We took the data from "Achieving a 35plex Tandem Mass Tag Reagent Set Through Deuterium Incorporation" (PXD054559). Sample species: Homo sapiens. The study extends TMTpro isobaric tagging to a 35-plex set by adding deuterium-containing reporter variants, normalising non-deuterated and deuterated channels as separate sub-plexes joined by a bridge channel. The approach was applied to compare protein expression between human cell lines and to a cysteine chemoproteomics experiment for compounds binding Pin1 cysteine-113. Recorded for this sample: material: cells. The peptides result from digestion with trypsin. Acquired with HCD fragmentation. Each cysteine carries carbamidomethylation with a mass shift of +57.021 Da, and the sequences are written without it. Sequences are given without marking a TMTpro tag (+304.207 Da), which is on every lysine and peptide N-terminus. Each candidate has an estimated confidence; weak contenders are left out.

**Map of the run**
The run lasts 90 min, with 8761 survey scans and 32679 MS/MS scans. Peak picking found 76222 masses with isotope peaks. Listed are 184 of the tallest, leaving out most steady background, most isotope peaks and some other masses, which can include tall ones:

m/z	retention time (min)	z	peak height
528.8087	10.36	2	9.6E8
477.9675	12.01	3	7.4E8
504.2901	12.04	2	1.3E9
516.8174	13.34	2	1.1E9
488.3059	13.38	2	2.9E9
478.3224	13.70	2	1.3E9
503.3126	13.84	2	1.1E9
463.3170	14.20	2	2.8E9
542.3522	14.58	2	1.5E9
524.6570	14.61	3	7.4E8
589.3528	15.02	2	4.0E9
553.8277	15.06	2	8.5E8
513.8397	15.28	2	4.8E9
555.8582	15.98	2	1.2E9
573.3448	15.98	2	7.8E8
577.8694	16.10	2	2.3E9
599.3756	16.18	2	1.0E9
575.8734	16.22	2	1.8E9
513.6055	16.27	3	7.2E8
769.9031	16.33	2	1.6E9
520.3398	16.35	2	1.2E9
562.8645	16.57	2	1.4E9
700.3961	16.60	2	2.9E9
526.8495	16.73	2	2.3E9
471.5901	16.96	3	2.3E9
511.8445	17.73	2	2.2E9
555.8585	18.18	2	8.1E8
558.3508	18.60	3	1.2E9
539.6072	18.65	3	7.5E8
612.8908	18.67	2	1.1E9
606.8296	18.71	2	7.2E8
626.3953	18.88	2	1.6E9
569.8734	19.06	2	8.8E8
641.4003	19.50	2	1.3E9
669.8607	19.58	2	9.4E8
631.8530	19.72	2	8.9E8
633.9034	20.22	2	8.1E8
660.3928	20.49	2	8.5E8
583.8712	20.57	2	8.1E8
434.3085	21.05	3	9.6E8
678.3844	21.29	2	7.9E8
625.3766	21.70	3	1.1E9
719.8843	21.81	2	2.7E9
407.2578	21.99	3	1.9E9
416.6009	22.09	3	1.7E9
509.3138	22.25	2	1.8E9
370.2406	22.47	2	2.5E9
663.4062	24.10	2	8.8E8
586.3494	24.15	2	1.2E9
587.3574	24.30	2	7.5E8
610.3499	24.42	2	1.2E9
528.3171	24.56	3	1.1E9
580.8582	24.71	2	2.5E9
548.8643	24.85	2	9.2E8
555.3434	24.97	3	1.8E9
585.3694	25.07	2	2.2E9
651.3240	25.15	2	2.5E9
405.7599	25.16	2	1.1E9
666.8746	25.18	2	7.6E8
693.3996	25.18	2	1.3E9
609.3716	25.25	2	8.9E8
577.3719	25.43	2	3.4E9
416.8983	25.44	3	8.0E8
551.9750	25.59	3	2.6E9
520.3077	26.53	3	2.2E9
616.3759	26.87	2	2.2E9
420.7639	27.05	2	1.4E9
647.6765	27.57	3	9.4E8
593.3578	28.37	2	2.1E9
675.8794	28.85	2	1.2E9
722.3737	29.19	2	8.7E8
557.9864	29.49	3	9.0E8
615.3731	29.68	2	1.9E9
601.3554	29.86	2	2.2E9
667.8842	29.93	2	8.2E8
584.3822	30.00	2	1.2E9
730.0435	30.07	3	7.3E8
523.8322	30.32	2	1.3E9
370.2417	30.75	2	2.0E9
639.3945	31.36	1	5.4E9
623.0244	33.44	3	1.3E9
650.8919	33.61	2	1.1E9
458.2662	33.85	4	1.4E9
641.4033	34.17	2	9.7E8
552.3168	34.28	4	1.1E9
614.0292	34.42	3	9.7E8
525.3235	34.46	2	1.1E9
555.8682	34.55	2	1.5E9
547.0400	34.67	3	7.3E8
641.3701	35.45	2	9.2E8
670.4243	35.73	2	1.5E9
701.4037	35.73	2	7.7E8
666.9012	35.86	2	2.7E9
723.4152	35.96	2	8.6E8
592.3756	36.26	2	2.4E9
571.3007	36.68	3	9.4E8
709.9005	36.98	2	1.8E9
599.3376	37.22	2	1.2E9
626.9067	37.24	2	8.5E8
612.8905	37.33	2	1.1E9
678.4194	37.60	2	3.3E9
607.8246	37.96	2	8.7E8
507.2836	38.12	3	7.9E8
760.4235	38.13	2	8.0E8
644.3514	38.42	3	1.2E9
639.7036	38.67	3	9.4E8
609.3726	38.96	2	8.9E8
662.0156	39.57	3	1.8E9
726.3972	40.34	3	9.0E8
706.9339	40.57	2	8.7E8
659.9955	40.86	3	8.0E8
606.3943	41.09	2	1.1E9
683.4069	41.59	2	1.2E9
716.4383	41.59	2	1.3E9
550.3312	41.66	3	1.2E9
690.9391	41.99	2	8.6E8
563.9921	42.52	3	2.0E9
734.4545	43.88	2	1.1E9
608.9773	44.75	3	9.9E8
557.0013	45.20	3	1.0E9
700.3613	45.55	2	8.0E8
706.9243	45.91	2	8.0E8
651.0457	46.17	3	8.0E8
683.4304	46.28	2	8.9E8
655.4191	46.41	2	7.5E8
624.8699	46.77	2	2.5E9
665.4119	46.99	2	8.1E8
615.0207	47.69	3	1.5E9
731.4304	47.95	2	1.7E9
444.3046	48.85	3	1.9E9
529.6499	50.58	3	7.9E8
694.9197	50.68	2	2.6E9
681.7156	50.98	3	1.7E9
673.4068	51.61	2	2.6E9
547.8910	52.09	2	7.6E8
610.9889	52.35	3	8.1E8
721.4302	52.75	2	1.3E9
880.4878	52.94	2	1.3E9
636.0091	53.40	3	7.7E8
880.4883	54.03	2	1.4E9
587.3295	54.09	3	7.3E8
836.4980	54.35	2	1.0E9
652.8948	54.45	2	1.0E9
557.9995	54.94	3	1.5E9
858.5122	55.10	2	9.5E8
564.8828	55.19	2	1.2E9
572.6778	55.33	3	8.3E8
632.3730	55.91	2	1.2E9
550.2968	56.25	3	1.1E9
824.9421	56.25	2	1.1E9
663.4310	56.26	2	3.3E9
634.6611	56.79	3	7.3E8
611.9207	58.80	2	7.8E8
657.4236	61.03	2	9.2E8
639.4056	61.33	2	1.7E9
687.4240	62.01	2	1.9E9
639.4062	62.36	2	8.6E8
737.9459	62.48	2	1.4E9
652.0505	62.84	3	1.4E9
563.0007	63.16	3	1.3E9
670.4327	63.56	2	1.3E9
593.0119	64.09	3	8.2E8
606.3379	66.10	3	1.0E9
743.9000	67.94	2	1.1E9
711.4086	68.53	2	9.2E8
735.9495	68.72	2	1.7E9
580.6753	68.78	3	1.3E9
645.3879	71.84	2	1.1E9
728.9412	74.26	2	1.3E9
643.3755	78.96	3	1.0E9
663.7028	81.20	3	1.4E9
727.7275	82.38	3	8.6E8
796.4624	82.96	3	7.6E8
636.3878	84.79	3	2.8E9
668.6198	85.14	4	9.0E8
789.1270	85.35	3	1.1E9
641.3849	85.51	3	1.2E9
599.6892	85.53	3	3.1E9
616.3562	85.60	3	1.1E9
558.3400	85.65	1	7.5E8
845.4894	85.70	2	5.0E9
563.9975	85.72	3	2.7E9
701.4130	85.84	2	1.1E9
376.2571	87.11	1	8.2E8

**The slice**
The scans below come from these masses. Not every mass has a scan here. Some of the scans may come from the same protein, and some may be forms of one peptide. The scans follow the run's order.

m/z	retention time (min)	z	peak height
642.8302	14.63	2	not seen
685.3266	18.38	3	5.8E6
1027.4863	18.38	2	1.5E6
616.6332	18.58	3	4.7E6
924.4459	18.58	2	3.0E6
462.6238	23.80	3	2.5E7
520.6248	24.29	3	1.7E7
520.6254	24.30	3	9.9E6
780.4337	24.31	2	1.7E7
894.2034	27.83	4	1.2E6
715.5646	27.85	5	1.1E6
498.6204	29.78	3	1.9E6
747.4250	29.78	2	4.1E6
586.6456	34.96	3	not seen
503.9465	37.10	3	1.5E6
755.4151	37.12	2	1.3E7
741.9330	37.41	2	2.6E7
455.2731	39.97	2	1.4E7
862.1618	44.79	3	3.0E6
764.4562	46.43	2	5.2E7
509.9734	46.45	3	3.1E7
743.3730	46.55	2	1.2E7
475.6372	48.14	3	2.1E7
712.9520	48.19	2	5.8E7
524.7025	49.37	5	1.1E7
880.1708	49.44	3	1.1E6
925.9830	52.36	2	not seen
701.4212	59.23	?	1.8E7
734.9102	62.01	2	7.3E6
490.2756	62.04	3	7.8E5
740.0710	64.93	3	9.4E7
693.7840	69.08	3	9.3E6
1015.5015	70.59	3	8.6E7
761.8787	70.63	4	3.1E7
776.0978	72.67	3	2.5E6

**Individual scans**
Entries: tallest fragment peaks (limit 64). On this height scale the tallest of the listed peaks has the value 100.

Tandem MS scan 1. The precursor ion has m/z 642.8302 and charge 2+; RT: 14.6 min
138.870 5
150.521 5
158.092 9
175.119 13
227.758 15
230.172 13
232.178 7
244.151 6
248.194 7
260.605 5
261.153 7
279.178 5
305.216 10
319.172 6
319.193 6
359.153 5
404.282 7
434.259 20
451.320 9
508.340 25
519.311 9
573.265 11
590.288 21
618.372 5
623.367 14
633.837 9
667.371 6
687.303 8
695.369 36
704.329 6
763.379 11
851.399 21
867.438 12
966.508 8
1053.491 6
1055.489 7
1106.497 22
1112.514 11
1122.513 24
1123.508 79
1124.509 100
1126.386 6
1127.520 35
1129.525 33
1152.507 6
Call: EFNPSSSGR
Est. probability: 99%
Other possibilities: none
From: Syntabulin (SYBU, Q9NX95)
Ion assignments: y1-NH3 at 158.092; y1 at 175.119; intact tag at 305.216; y3 at 319.172; int. PSSS at 359.153; b1 at 434.259; y6-NH3 at 573.265; y6 at 590.288; a3 at 667.371; y7-NH3 at 687.303; b3 at 695.369; y7 at 704.329; y8 at 851.399

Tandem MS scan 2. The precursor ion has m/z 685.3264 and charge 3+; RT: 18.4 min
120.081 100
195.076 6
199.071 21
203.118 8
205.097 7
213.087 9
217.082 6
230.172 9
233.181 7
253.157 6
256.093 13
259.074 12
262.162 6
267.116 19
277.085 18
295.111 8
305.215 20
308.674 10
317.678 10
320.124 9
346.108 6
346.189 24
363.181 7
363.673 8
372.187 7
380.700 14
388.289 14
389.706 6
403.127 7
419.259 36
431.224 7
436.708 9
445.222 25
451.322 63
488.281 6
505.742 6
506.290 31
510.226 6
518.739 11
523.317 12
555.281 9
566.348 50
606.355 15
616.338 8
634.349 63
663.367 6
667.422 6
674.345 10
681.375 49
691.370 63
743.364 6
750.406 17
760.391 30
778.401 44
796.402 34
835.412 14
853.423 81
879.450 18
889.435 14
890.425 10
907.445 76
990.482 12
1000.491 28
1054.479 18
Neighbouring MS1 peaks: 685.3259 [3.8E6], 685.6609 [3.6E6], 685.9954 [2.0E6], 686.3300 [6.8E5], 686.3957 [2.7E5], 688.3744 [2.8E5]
Call: NSQGSEM(ox)FGDDDK
Est. probability: 99%
Other possibilities: none
From: Desmoplakin (DSP, P15924)
Ion assignments: immonium F at 120.081; int. SE-H2O at 199.071; int. FG at 205.097; int. SE at 217.082; int. EM(ox)-H2O at 259.074; int. M(ox)F-CO at 267.116; int. EM(ox) at 277.085; int. M(ox)F at 295.111; intact tag at 305.215; int. FGD at 320.124; b1 at 419.259; y1 at 451.322; b2-H2O at 488.281; b2 at 506.290; y2 at 566.348; a3 at 606.355; b3-H2O at 616.338; b3 at 634.349; y3-H2O at 663.367; b4-NH3 at 674.345; y3 at 681.375; b4 at 691.370; a5 at 750.406; b5-H2O at 760.391; b5 at 778.401; y4 at 796.402; y5-H2O at 835.412; y5 at 853.423; a6 at 879.450; b6-H2O at 889.435; b6-NH3 at 890.425; b6 at 907.445; b7-CH4SO at 990.482; y6 at 1000.491; b7 at 1054.479

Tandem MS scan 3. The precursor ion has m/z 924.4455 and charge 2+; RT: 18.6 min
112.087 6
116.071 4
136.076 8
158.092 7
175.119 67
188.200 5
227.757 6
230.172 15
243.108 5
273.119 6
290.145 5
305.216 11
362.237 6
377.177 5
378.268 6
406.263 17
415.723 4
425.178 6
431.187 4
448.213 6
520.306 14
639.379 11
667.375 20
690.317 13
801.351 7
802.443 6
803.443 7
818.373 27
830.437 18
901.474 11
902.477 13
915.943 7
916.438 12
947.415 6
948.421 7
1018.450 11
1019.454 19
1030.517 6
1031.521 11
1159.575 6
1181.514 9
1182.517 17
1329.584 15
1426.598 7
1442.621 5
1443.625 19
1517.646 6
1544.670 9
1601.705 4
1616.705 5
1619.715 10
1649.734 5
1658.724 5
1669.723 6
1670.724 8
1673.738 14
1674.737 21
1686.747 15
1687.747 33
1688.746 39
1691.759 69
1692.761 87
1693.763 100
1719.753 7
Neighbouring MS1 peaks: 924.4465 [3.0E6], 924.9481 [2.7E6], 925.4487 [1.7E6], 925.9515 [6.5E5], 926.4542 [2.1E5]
Call: TNFYAEQGGQASDR
Est. probability: 99%
Other possibilities: none
From: Alanine--tRNA ligase, mitochondrial (AARS2, Q5JTZ9)
Ion assignments: immonium R-NH3 at 112.087; immonium Y at 136.076; y1-NH3 at 158.092; y1 at 175.119; int. QGG at 243.108; y2-NH3 at 273.119; y2 at 290.145; intact tag at 305.216; y3 at 377.177; a1 at 378.268; b1 at 406.263; int. NFY at 425.178; y4-NH3 at 431.187; y4 at 448.213; b2 at 520.306; a3 at 639.379; b3 at 667.375; y7 at 690.317; y8-NH3 at 801.351; a4 at 802.443; y8 at 818.373; b4 at 830.437; b5 at 901.474; p-NH3++ at 915.943; p-NH3++ 13C at 916.438; y9 at 947.415; y9 13C at 948.421; y10 at 1018.450; b6 at 1030.517; y11 at 1181.514; y13 at 1442.621

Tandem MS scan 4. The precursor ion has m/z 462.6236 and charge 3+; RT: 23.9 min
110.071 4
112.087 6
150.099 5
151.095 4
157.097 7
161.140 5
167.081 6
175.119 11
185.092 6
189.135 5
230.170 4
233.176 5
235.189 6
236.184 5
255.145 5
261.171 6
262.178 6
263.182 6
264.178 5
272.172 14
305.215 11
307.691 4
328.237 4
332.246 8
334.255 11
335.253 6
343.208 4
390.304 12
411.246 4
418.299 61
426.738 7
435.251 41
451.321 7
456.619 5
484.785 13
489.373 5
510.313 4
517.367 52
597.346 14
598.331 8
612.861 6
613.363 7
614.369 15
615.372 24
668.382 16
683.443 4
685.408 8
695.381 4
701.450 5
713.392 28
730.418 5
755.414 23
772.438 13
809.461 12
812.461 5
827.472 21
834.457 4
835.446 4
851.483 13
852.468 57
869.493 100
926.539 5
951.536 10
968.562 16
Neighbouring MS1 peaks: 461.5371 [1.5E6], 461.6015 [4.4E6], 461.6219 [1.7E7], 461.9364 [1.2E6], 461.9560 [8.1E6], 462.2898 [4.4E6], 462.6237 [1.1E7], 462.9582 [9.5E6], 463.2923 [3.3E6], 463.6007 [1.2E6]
Call: LVPSASVRPR
Est. probability: 99%
Other possibilities: none
From: Alanine--tRNA ligase, mitochondrial (AARS2, Q5JTZ9)
Ion assignments: immonium R-NH3 at 112.087; int. PS-CO at 157.097; int. PS-H2O at 167.081; y1 at 175.119; int. PS at 185.092; y2-NH3 at 255.145; y2 at 272.172; intact tag at 305.215; y5++ at 307.691; y6++ at 343.208; a1 at 390.304; y3-NH3 at 411.246; b1 at 418.299; y8-NH3++ at 426.738; y8++ at 435.251; p-H2O+++ at 456.619; y9++ at 484.785; a2 at 489.373; y4-NH3 at 510.313; b2 at 517.367; y5-NH3 at 597.346; int. PSASVR at 598.331; y5 at 614.369; y6-NH3 at 668.382; b4-H2O at 683.443; y6 at 685.408; b4 at 701.450; y7-NH3 at 755.414; y7 at 772.438; y8-H2O at 851.483; y8-NH3 at 852.468; y8 at 869.493; y9-NH3 at 951.536; y9 at 968.562

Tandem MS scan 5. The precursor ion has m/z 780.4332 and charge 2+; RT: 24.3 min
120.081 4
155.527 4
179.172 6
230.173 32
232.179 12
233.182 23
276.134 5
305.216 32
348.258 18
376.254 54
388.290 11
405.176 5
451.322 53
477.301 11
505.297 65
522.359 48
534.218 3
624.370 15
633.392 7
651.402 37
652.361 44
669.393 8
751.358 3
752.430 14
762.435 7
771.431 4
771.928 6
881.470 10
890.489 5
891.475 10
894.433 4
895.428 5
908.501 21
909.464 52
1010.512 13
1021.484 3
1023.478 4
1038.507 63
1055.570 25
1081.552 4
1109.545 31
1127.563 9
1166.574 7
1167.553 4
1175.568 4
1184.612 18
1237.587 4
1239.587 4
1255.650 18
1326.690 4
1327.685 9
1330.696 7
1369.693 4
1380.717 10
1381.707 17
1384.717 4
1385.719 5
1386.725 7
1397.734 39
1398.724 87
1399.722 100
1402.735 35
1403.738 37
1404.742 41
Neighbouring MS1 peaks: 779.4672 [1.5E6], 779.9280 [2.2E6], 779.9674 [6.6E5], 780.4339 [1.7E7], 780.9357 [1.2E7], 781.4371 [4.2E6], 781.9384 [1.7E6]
Call: AEFQEEAK
Est. probability: 98%
Other possibilities: none
From: Desmoplakin (DSP, P15924)
Ion assignments: immonium F at 120.081; int. FQ at 276.134; intact tag at 305.216; a1 at 348.258; b1 at 376.254; int. EFQ at 405.176; y1 at 451.322; a2 at 477.301; b2 at 505.297; y2 at 522.359; int. EFQE at 534.218; a3 at 624.370; y3-H2O at 633.392; y3 at 651.402; b3 at 652.361; y4-H2O at 762.435; p-H2O++ at 771.431; p-H2O++ 13C at 771.928; a5 at 881.470; y5-H2O at 890.489; y5-NH3 at 891.475; y5 at 908.501; b5 at 909.464; a6 at 1010.512; b6-NH3 at 1021.484; b6 at 1038.507; y6 at 1055.570; a7 at 1081.552; b7 at 1109.545; y7 at 1184.612

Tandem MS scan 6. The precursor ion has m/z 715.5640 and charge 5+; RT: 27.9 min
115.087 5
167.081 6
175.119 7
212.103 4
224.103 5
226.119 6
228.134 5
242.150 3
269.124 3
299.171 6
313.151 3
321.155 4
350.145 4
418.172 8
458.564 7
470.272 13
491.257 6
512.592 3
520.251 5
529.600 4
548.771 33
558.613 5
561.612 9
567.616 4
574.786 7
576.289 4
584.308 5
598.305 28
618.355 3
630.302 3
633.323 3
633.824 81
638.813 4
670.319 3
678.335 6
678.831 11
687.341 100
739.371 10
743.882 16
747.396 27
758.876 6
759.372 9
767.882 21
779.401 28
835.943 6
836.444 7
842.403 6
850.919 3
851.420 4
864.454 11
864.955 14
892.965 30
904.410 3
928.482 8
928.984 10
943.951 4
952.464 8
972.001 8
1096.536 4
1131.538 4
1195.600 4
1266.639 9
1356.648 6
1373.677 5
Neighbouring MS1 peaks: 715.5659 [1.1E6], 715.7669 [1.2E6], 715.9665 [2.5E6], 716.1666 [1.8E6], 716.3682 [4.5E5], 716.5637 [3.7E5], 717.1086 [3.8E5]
Call: GAQGEPHDVAPNGPSAGGLAIPQSSSSSSRPPTR
Est. probability: 99%
Other possibilities: none
From: Serine/threonine-protein kinase PAK 4 (PAK4, O96013)
Ion assignments: y1 at 175.119; int. PN at 212.103; int. PQ at 226.119; int. GGL at 228.134; int. GLA at 242.150; int. PNG at 269.124; int. AGGL at 299.171; int. PQS at 313.151; int. PHD at 350.145; y13+++ at 458.564; y4 at 470.272; b7++ at 491.257; int. PHDVA at 520.251; b8++ at 548.771; y11++ at 574.786; b9++ at 598.305; b4 at 618.355; y12-NH3++ at 630.302; b10++ at 633.824; y12++ at 638.813; y13-H2O++ at 678.335; y13-NH3++ at 678.831; y13++ at 687.341; b12++ at 739.371; y14++ at 743.882; b5 at 747.396; b13-H2O++ at 758.876; b13-NH3++ at 759.372; b13++ at 767.882; y15++ at 779.401; y16++ at 835.943; y16++ 13C at 836.444; b15-H2O++ at 850.919; b15-H2O++ 13C at 851.420; y17++ at 864.454; y17++ 13C at 864.955; y18++ at 892.965; y19++ at 928.482; y19++ 13C at 928.984; b18-NH3++ at 943.951; b18++ at 952.464; y20++ at 972.001; b8 at 1096.536; y11-NH3 at 1131.538; b9 at 1195.600; b10 at 1266.639; y13-NH3 at 1356.648; y13 at 1373.677

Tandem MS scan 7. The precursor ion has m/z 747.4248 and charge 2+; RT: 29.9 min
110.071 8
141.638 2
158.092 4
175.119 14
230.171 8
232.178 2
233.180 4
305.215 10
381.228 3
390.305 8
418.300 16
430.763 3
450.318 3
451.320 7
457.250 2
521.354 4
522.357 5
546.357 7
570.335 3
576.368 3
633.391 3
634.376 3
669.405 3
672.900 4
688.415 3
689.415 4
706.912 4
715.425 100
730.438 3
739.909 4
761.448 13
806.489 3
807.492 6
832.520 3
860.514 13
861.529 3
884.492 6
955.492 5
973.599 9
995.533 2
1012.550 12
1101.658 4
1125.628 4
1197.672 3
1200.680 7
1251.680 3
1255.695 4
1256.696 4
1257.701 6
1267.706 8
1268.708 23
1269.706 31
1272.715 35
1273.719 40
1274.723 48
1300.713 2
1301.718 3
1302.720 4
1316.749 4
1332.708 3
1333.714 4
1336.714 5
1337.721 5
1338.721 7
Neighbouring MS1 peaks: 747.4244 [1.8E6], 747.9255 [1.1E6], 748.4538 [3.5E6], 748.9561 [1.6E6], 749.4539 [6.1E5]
Call: LQSQVLQAM(ox)R
Est. probability: 99%
Other possibilities: none
From: NADH dehydrogenase [ubiquinone] 1 alpha subcomplex assembly factor 3 (NDUFAF3, Q9BU61)
Ion assignments: y1-NH3 at 158.092; y1 at 175.119; intact tag at 305.215; a1 at 390.305; b1 at 418.300; y4-CH4SO at 457.250; b2 at 546.357; y5-CH4SO at 570.335; b3 at 633.391; y6-CH4SO at 669.405; p-CH4SO++ at 715.425; b4 at 761.448; a5 at 832.520; b5 at 860.514; y8-CH4SO at 884.492; b6 at 973.599; y9-CH4SO at 1012.550; b7 at 1101.658; b9-H2O at 1301.718; b9-H2O 13C at 1302.720

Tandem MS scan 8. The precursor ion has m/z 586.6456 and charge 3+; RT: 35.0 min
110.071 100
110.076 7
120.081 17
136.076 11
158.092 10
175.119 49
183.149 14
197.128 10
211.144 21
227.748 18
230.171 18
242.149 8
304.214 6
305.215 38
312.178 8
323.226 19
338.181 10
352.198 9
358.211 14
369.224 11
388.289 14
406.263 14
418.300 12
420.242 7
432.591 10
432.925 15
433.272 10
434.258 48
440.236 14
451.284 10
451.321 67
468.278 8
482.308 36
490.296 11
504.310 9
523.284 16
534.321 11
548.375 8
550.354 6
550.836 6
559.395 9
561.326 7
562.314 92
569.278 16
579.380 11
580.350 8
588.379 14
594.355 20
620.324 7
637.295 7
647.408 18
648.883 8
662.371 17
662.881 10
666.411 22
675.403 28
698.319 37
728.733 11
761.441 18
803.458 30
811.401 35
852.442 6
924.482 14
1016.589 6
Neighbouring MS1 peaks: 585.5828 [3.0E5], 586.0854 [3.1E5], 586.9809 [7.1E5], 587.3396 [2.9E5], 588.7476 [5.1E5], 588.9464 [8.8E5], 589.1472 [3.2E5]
Call: none found

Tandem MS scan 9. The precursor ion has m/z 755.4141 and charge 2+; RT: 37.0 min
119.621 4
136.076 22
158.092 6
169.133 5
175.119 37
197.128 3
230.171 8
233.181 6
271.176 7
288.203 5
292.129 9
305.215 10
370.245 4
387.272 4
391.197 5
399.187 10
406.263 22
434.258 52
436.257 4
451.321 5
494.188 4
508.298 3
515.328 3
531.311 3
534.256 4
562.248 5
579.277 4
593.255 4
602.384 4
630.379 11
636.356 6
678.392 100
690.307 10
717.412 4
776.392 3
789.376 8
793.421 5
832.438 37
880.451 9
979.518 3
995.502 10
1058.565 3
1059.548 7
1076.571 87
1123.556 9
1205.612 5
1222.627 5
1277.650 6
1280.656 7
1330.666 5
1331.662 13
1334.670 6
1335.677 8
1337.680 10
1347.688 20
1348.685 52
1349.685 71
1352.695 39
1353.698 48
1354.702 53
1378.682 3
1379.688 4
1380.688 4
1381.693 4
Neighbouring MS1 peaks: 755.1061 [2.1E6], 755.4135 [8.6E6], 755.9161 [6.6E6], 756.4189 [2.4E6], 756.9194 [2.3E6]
Call: EPVSDYQVLR
Est. probability: 99%
Other possibilities: none
From: Transcription initiation factor TFIID subunit 8 (TAF8, Q7Z7C8)
Ion assignments: immonium Y at 136.076; y1-NH3 at 158.092; int. PV-CO at 169.133; y1 at 175.119; int. PV at 197.128; y2-NH3 at 271.176; y2 at 288.203; int. YQ at 292.129; intact tag at 305.215; y3-NH3 at 370.245; y3 at 387.272; int. YQV at 391.197; int. PVSD at 399.187; a1 at 406.263; b1 at 434.258; int. SDYQ at 494.188; y4 at 515.328; b2 at 531.311; int. PVSDY at 562.248; a3 at 602.384; b3 at 630.379; y5 at 678.392; int. PVSDYQ at 690.307; b4 at 717.412; y6-NH3 at 776.392; y6 at 793.421; b5 at 832.438; y7 at 880.451; y8 at 979.518; b6 at 995.502; y9-H2O at 1058.565; y9-NH3 at 1059.548; y9 at 1076.571; b7 at 1123.556; b8-NH3 at 1205.612; b8 at 1222.627

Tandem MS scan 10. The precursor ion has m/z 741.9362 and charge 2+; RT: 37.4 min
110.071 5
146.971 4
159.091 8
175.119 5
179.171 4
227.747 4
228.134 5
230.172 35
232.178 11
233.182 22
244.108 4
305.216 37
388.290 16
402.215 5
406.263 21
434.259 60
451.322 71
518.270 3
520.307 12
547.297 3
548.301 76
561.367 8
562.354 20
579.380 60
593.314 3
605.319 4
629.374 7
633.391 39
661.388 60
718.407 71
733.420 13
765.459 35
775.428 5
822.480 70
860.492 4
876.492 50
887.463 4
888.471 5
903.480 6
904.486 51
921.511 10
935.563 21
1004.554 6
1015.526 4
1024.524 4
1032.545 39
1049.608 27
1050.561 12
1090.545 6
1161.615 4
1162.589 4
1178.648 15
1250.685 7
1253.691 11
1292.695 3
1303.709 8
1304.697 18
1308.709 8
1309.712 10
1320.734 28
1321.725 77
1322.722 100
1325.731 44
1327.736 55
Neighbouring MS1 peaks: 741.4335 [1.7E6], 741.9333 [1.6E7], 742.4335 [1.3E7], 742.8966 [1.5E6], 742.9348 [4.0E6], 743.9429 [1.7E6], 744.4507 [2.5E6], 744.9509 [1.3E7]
Call: ENLGWQK
Est. probability: 90%
Other possibilities: none
From: Desmoplakin (DSP, P15924)
Ion assignments: immonium W at 159.091; int. NL at 228.134; int. GW at 244.108; intact tag at 305.216; a1 at 406.263; b1 at 434.259; y1 at 451.322; a2 at 520.307; b2 at 548.301; y2-H2O at 561.367; y2-NH3 at 562.354; y2 at 579.380; a3 at 633.391; b3 at 661.388; b4 at 718.407; p-NH3++ at 733.420; y3 at 765.459; y4 at 822.480; a5 at 876.492; b5-NH3 at 887.463; b5-NH3 13C at 888.471; b5 at 904.486; y5 at 935.563; a6 at 1004.554; b6-NH3 at 1015.526; b6 at 1032.545; y6 at 1049.608

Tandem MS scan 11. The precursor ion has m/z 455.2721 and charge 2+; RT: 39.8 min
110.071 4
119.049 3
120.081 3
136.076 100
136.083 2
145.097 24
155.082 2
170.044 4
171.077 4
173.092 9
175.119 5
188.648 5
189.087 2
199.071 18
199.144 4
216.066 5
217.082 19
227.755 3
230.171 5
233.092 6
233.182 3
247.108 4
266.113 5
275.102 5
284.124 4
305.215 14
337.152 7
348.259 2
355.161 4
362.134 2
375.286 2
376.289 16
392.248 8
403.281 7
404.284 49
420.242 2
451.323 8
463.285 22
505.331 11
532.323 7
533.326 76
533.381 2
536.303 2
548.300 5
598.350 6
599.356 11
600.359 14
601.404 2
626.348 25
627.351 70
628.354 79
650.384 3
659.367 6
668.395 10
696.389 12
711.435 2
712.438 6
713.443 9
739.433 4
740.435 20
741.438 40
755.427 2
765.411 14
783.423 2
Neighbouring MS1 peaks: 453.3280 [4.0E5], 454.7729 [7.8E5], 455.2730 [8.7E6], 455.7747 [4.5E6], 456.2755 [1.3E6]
Call: unassigned

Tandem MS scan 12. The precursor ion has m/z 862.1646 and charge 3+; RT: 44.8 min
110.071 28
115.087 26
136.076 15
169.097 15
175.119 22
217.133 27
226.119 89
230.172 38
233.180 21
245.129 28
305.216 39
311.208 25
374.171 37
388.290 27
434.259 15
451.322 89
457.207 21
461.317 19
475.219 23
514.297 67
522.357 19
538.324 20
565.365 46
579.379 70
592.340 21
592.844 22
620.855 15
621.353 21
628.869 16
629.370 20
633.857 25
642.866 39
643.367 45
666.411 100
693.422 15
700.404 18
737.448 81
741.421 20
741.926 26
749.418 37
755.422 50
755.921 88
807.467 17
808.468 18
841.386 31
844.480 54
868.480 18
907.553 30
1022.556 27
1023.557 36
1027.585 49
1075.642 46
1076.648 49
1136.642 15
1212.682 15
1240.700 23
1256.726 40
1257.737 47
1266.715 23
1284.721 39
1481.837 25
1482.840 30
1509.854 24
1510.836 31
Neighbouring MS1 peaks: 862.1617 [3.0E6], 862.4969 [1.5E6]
Call: RPLSGPDVGTPQPAGLASGAK
Est. probability: 99%
Other possibilities: none
From: Serine/threonine-protein kinase PAK 4 (PAK4, O96013)
Ion assignments: int. PAG at 226.119; intact tag at 305.216; y1 at 451.322; b1 at 461.317; b7++ at 514.297; y2 at 522.357; y9++ at 538.324; y3 at 579.379; b9++ at 592.340; b9++ 13C at 592.844; b10-H2O++ at 633.857; b10++ at 642.866; b10++ 13C at 643.367; y4 at 666.411; y5 at 737.448; b12++ at 755.422; b12++ 13C at 755.921; y7 at 907.553; b19-NH3++ at 1023.557; b7 at 1027.585; y9 at 1075.642; y9 13C at 1076.648; a10 at 1256.726; a10 13C at 1257.737; b10-H2O at 1266.715; b10 at 1284.721

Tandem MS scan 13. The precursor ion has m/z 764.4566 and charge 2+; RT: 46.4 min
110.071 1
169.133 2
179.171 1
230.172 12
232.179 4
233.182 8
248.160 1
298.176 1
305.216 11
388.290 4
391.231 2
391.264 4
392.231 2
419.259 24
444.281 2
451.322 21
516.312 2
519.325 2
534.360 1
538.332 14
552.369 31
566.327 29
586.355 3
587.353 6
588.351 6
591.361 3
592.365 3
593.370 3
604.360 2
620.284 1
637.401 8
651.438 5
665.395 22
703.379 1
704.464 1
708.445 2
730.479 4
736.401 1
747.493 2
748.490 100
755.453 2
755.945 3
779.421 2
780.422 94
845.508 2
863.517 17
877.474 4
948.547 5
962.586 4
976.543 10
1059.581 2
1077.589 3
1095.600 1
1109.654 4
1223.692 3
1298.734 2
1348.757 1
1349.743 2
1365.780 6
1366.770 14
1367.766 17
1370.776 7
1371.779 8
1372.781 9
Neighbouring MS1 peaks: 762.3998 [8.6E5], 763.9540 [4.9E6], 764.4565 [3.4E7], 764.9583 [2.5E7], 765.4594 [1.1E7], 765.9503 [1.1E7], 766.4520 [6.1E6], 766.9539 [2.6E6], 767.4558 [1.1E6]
Call: NFVDPVTK
Est. probability: 99%
Other possibilities: none
From: Desmoplakin (DSP, P15924)
Ion assignments: int. PVT at 298.176; intact tag at 305.216; a1 at 391.264; b1 at 419.259; y1 at 451.322; y2-H2O at 534.360; a2 at 538.332; y2 at 552.369; b2 at 566.327; a3 at 637.401; y3 at 651.438; b3 at 665.395; y4-H2O at 730.479; y4 at 748.490; p-H2O++ at 755.453; p-NH3++ at 755.945; b4 at 780.422; y5-H2O at 845.508; y5 at 863.517; b5 at 877.474; a6 at 948.547; y6 at 962.586; b6 at 976.543; b7-H2O at 1059.581; b7 at 1077.589; y7 at 1109.654

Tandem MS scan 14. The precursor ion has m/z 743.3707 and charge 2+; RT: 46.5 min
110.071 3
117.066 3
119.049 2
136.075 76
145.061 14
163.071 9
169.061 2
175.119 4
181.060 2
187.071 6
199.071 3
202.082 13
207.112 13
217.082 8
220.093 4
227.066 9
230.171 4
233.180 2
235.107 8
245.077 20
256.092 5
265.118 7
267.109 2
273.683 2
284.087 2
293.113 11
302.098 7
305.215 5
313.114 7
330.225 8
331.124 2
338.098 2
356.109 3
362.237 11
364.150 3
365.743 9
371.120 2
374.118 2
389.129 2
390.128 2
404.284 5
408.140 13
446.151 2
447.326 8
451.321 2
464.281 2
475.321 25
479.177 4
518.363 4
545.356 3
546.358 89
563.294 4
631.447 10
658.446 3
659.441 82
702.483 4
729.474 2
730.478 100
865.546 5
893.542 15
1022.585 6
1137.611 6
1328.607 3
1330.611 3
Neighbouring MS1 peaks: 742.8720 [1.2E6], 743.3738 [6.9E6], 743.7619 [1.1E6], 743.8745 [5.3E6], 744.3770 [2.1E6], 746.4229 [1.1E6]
Call: GIAIAYEDEGSG
Est. probability: 99%
Other possibilities: none
From: 2-(3-amino-3-carboxypropyl)histidine synthase subunit 2 (DPH2, Q9BQC3)
Ion assignments: immonium Y at 136.075; y2-H2O at 145.061; y2 at 163.071; int. EG-H2O at 169.061; int. EG at 187.071; y3-H2O at 202.082; int. AY-CO at 207.112; int. ED-CO at 217.082; y3 at 220.093; int. ED-H2O at 227.066; int. AY at 235.107; int. ED at 245.077; int. YE-CO at 265.118; int. DEG-H2O at 284.087; int. YE at 293.113; int. DEG at 302.098; intact tag at 305.215; y4-H2O at 331.124; int. EDE-H2O at 356.109; b1 at 362.237; int. AYE at 364.150; int. EDE at 374.118; int. DEGS at 389.129; int. YED-H2O at 390.128; int. YED at 408.140; y5-H2O at 446.151; a2 at 447.326; b2 at 475.321; int. AYED at 479.177; a3 at 518.363; b3 at 546.358; a4 at 631.447; b4 at 659.441; a5 at 702.483; b5 at 730.478; a6 at 865.546; b6 at 893.542; b7 at 1022.585; b8 at 1137.611

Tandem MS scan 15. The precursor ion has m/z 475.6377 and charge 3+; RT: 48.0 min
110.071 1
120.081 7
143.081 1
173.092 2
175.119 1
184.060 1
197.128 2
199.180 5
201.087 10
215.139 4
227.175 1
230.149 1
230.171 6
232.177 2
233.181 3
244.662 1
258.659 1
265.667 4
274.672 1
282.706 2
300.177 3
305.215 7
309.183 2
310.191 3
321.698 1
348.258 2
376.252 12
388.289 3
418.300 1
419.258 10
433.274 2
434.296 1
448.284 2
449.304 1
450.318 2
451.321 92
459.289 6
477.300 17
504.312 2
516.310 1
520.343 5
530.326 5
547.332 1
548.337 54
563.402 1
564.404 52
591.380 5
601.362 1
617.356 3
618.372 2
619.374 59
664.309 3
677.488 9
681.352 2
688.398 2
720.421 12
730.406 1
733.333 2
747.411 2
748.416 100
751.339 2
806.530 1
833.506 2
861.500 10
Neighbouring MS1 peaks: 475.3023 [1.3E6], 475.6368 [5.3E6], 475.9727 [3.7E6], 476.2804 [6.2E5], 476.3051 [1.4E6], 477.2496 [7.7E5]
Call: ATAAELLK
Est. probability: 99%
Other possibilities: none
From: Serine/threonine-protein kinase PAK 4 (PAK4, O96013)
Ion assignments: int. AA at 143.081; int. TA at 173.092; int. LL-CO at 199.180; int. AE at 201.087; int. LL at 227.175; y2++ at 282.706; intact tag at 305.215; a1 at 348.258; b1 at 376.252; y1-NH3 at 434.296; a2 at 449.304; y1 at 451.321; b2-H2O at 459.289; b2 at 477.300; a3 at 520.343; b3-H2O at 530.326; b3 at 548.337; y2 at 564.404; a4 at 591.380; b4-H2O at 601.362; b4 at 619.374; y3 at 677.488; a5 at 720.421; b5-H2O at 730.406; b5 at 748.416; y4 at 806.530; a6 at 833.506; b6 at 861.500

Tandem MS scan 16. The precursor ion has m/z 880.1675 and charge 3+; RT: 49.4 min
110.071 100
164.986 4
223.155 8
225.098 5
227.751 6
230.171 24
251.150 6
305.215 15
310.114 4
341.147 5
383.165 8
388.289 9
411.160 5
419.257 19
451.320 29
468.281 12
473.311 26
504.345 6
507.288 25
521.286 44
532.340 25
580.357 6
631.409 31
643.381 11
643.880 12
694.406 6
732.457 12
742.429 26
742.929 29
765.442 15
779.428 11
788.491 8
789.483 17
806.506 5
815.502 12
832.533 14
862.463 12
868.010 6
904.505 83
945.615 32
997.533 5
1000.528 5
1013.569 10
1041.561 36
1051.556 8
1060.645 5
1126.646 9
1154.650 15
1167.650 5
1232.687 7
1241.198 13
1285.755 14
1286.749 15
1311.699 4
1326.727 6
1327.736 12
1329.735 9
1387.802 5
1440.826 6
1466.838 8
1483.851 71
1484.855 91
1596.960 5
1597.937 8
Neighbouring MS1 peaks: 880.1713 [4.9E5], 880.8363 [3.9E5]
Call: NLVTGDHIPTPQ(deam)DLPQRK
Est. probability: 50%
Other possibilities: NLVTGDHIPTPQDLPQRK selected as M+1 (confidence 40%)
From: Alpha-endosulfine (ENSA, O43768)
Ion assignments (first sequence): immonium H at 110.071; int. HI-CO at 223.155; int. HI at 251.150; intact tag at 305.215; int. GDH at 310.114; int. TGDH at 411.160; b1 at 419.257; y1 at 451.320; y5++ at 473.311; a2 at 504.345; b7++ at 521.286; b2 at 532.340; b3 at 631.409; y8++ at 643.880; y9++ at 694.406; b4 at 732.457; y10++ at 742.929; b5 at 789.483; y4-NH3 at 815.502; y4 at 832.533; y12++ at 868.010; b6 at 904.505; y5 at 945.615; a7 at 1013.569; b7 at 1041.561; y6 at 1060.645; b8 at 1154.650; y8 at 1286.749; y9 at 1387.802; y10-H2O at 1466.838; y10 at 1484.855; y11 at 1597.937

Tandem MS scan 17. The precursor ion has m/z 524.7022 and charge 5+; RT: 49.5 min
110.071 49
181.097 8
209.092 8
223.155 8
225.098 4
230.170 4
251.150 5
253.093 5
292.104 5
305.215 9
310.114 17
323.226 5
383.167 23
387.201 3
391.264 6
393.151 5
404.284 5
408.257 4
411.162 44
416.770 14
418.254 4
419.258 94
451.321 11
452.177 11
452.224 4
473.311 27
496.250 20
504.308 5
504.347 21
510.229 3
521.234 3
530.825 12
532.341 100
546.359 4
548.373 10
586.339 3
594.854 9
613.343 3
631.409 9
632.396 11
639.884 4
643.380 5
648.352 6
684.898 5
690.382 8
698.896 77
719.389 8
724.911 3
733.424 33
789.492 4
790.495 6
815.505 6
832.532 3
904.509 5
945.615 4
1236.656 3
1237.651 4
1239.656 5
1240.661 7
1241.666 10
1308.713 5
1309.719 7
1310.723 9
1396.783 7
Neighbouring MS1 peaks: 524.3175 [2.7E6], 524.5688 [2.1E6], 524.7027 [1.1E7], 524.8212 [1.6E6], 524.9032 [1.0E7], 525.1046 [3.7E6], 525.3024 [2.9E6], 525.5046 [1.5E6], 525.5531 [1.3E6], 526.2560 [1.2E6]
Call: NLVTGDHIPT(-h2o)PQDLPQRK
Est. probability: 90%
Other possibilities: none
From: Alpha-endosulfine (ENSA, O43768)
Ion assignments: immonium H at 110.071; int. PT(-h2o) at 181.097; int. HI-CO at 223.155; int. DH-CO at 225.098; int. HI at 251.150; int. DH at 253.093; intact tag at 305.215; int. GDH at 310.114; a1 at 391.264; y4-NH3++ at 408.257; int. TGDH at 411.162; y4++ at 416.770; b1 at 419.258; y1 at 451.321; y5++ at 473.311; a2 at 504.347; int. PT(-h2o)PQD at 521.234; y6++ at 530.825; b2 at 532.341; y7-NH3++ at 586.339; y7++ at 594.854; b3 at 631.409; y8++ at 643.380; y9++ at 684.898; y10-NH3++ at 724.911; y10++ at 733.424; y4-NH3 at 815.505; y4 at 832.532; b6 at 904.509; y5 at 945.615

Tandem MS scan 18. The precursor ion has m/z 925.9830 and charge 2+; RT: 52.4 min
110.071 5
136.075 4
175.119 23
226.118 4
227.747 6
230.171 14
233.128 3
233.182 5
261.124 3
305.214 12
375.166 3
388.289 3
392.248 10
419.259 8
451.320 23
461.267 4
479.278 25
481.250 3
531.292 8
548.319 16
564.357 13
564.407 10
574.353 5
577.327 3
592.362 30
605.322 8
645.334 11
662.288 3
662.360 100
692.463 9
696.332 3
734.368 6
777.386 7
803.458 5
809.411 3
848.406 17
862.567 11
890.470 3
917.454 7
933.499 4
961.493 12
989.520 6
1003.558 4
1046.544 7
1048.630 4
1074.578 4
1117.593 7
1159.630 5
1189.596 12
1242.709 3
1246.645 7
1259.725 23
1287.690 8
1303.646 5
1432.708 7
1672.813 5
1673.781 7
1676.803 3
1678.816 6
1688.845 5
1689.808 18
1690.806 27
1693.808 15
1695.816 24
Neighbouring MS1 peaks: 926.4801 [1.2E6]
Call: NGEENIIDNPYLR
Est. probability: 99%
Other possibilities: none
From: Transcription initiation factor TFIID subunit 8 (TAF8, Q7Z7C8)
Ion assignments: immonium Y at 136.075; y1 at 175.119; int. PY-CO at 233.128; int. PY at 261.124; intact tag at 305.214; int. NPY at 375.166; b1 at 419.259; y4-NH3 at 531.292; y4 at 548.319; a3 at 577.327; b3 at 605.322; y5-NH3 at 645.334; y5 at 662.360; b4 at 734.368; y6 at 777.386; b5 at 848.406; y7 at 890.470; a6 at 933.499; b6 at 961.493; y8 at 1003.558; b7 at 1074.578; y9 at 1117.593; b8 at 1189.596; y10 at 1246.645; b9 at 1303.646; y12 at 1432.708

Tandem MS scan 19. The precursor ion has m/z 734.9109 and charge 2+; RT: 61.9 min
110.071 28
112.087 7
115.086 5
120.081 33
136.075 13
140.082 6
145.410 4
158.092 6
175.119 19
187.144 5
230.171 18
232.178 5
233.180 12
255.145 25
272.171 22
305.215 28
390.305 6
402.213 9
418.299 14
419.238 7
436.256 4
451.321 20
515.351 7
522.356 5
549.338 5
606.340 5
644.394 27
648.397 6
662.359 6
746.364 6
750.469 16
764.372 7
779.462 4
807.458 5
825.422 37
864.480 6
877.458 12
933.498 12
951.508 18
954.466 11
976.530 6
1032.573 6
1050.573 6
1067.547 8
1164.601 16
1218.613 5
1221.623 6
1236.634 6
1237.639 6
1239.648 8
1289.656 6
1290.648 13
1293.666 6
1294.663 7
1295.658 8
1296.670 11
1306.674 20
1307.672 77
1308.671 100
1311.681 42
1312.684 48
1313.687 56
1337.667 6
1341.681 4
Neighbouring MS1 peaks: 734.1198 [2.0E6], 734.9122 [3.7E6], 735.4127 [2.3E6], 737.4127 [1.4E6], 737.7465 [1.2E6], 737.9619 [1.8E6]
Call: PLEYGSVFPR
Est. probability: 99%
Other possibilities: none
From: Unhealthy ribosome biogenesis protein 2 homolog (URB2, Q14146)
Ion assignments: immonium R-NH3 at 112.087; immonium F at 120.081; immonium Y at 136.075; y1-NH3 at 158.092; y1 at 175.119; y2-NH3 at 255.145; y2 at 272.171; intact tag at 305.215; y3-NH3 at 402.213; y3 at 419.238; b2 at 515.351; b3 at 644.394; y6 at 662.359; a4 at 779.462; b4 at 807.458; y7 at 825.422; b5 at 864.480; b6-H2O at 933.498; b6 at 951.508; y8 at 954.466; b7-H2O at 1032.573; b7 at 1050.573; y9 at 1067.547

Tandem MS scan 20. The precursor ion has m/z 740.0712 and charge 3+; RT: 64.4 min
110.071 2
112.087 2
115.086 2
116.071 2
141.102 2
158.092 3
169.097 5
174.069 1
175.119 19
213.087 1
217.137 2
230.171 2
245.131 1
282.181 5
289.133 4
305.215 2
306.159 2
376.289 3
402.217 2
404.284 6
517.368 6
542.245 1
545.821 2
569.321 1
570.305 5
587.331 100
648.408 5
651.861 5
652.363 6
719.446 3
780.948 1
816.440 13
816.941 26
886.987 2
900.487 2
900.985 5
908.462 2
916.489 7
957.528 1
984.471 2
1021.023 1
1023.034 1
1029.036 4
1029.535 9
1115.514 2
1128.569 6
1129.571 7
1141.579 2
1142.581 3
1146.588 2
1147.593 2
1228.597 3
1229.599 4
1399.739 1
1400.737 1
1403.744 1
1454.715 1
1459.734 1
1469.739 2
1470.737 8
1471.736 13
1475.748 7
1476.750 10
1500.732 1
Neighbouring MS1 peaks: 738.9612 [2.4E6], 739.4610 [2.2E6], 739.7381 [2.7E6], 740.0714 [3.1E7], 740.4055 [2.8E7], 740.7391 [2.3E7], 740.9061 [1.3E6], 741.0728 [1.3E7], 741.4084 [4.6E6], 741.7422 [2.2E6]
Call: unassigned

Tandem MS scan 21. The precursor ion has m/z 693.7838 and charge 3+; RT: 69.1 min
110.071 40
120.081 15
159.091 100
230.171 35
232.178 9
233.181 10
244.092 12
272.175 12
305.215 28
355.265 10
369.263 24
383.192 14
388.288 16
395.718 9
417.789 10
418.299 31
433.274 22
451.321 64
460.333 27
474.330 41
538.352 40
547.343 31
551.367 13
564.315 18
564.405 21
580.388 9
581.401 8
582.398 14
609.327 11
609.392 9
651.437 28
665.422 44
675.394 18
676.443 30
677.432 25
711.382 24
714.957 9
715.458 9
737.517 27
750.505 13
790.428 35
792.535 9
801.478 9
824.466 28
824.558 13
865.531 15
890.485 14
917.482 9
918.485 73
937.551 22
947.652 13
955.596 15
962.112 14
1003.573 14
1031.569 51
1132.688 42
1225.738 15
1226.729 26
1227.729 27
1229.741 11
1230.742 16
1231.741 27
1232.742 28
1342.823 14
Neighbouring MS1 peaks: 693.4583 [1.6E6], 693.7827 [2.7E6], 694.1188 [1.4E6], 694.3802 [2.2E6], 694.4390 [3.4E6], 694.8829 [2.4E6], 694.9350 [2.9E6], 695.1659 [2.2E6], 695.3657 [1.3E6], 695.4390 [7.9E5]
Call: KPIPGIDVLSK
Est. probability: 99%
Other possibilities: none
From: Tyrosine-protein phosphatase non-receptor type 13 (PTPN13, Q12923)
Ion assignments: intact tag at 305.215; b1++ at 369.263; int. PGID at 383.192; b2++ at 417.789; y5++ at 433.274; y1 at 451.321; b3++ at 474.330; y2 at 538.352; b5++ at 551.367; y3 at 651.437; b7++ at 665.422; b8++ at 714.957; b8++ 13C at 715.458; b1 at 737.517; y4 at 750.505; y5 at 865.531; b3 at 947.652; y8 at 1132.688; y10 at 1342.823

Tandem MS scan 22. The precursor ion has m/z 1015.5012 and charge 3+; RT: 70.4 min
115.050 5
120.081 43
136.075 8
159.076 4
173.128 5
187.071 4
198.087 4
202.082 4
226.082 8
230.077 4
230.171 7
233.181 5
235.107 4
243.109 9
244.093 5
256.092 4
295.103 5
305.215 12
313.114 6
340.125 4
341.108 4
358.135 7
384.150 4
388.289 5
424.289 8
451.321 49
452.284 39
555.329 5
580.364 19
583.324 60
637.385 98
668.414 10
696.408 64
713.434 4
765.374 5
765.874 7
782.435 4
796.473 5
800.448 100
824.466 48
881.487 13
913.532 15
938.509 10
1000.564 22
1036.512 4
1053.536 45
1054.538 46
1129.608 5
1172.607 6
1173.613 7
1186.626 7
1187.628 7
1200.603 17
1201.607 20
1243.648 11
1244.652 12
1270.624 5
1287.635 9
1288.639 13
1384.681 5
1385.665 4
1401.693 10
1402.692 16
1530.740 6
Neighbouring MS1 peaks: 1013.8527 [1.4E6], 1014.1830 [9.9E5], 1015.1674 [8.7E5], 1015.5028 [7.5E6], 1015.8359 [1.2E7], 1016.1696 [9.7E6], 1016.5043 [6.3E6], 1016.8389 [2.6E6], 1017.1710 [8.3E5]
Call: FMIQGGDFSNQNGTGGESIYGEK
Est. probability: 99%
Other possibilities: none
From: Peptidyl-prolyl cis-trans isomerase D (PPID, Q08752)
Ion assignments: int. GG at 115.050; immonium F at 120.081; immonium Y at 136.075; int. GT at 159.076; int. GE at 187.071; int. SN at 202.082; int. GGE-H2O at 226.082; int. GGD at 230.077; int. FS at 235.107; int. NQ at 243.109; int. GGE at 244.093; intact tag at 305.215; int. QGGD at 358.135; a1 at 424.289; y1 at 451.321; b1 at 452.284; a2 at 555.329; y2 at 580.364; b2 at 583.324; y3 at 637.385; a3 at 668.414; b3 at 696.408; y4-H2O at 782.435; a4 at 796.473; y4 at 800.448; b4 at 824.466; b5 at 881.487; y5 at 913.532; b6 at 938.509; y6 at 1000.564; b7-NH3 at 1036.512; b7 at 1053.536; b7 13C at 1054.538; y7 at 1129.608; a8 at 1172.607; a8 13C at 1173.613; y8 at 1186.626; y8 13C at 1187.628; b8 at 1200.603; b8 13C at 1201.607; y9 at 1243.648; y9 13C at 1244.652; b9 at 1287.635; b9 13C at 1288.639; y11-NH3 at 1384.681

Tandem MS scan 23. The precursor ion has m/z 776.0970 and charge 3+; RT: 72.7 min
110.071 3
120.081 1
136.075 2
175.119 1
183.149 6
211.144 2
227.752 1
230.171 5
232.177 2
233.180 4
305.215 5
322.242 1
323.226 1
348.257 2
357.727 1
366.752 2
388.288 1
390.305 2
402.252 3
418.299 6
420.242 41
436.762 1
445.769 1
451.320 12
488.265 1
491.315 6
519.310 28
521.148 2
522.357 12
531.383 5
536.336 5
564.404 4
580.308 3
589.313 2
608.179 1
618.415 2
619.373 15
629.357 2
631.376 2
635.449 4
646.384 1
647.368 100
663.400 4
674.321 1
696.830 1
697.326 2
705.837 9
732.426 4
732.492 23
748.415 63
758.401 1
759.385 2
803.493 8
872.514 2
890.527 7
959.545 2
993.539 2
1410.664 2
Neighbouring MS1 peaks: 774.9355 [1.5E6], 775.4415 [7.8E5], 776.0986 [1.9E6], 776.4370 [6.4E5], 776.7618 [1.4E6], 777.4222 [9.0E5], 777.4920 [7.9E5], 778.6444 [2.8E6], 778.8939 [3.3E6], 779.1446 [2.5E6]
Call: unknown

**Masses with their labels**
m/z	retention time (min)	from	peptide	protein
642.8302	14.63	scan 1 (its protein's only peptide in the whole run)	EFNPSSSGR	SYBU (rests on one peptide)
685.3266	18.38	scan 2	NSQGSEM(ox)FGDDDK	DSP
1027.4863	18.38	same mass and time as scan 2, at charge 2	NSQGSEM(ox)FGDDDK	DSP
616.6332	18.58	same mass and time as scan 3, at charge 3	TNFYAEQGGQASDR	AARS2
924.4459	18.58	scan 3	TNFYAEQGGQASDR	AARS2
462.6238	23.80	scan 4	LVPSASVRPR	AARS2
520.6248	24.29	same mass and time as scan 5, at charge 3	AEFQEEAK	DSP
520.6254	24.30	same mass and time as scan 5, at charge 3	AEFQEEAK	DSP
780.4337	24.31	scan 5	AEFQEEAK	DSP
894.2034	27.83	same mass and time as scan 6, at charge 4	GAQGEPHDVAPNGPSAGGLAIPQSSSSSSRPPTR	PAK4
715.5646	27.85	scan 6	GAQGEPHDVAPNGPSAGGLAIPQSSSSSSRPPTR	PAK4
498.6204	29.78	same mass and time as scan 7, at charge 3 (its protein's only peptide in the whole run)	LQSQVLQAM(ox)R	NDUFAF3 (rests on one peptide)
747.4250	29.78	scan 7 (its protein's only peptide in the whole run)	LQSQVLQAM(ox)R	NDUFAF3 (rests on one peptide)
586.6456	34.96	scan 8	no label	-
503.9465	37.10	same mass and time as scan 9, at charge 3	EPVSDYQVLR	TAF8
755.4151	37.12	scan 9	EPVSDYQVLR	TAF8
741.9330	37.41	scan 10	ENLGWQK	DSP
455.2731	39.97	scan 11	no label	-
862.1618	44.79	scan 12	RPLSGPDVGTPQPAGLASGAK	PAK4
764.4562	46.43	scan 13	NFVDPVTK	DSP
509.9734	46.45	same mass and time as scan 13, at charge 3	NFVDPVTK	DSP
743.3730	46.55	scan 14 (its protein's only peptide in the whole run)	GIAIAYEDEGSG	DPH2 (rests on one peptide)
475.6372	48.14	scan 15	ATAAELLK	PAK4
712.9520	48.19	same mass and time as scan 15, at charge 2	ATAAELLK	PAK4
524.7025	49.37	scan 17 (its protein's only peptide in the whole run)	NLVTGDHIPT(-h2o)PQDLPQRK	ENSA (rests on one peptide)
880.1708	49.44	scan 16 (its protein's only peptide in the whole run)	NLVTGDHIPTPQ(deam)DLPQRK (uncertain)	ENSA (rests on one peptide)
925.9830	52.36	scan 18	NGEENIIDNPYLR	TAF8
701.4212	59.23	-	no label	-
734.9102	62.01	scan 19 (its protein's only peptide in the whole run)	PLEYGSVFPR	URB2 (rests on one peptide)
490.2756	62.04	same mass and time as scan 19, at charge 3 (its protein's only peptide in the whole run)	PLEYGSVFPR	URB2 (rests on one peptide)
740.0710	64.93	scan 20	no label	-
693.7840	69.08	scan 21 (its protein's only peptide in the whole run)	KPIPGIDVLSK	PTPN13 (rests on one peptide)
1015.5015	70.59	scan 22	FMIQGGDFSNQNGTGGESIYGEK	PPID
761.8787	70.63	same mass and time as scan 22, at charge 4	FMIQGGDFSNQNGTGGESIYGEK	PPID
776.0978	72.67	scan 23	no label	-

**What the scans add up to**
- Scans 2, 5, 10 and 13: 4 peptides of Desmoplakin (DSP, P15924). These scans cover residues 593-605, 1151-1157, 1332-1339 and 2171-2178 of its 2871 residues.
- Scans 3 and 4: 2 peptides of Alanine--tRNA ligase, mitochondrial (AARS2, Q5JTZ9). These scans cover residues 58-67 and 562-575 of its 985 residues.
- Scans 6, 12 and 15: 3 peptides of Serine/threonine-protein kinase PAK 4 (PAK4, O96013). These scans cover residues 178-198, 219-252 and 561-568 of its 591 residues.
- Scans 9 and 18: 2 peptides of Transcription initiation factor TFIID subunit 8 (TAF8, Q7Z7C8). These scans cover residues 167-176 and 284-296 of its 310 residues.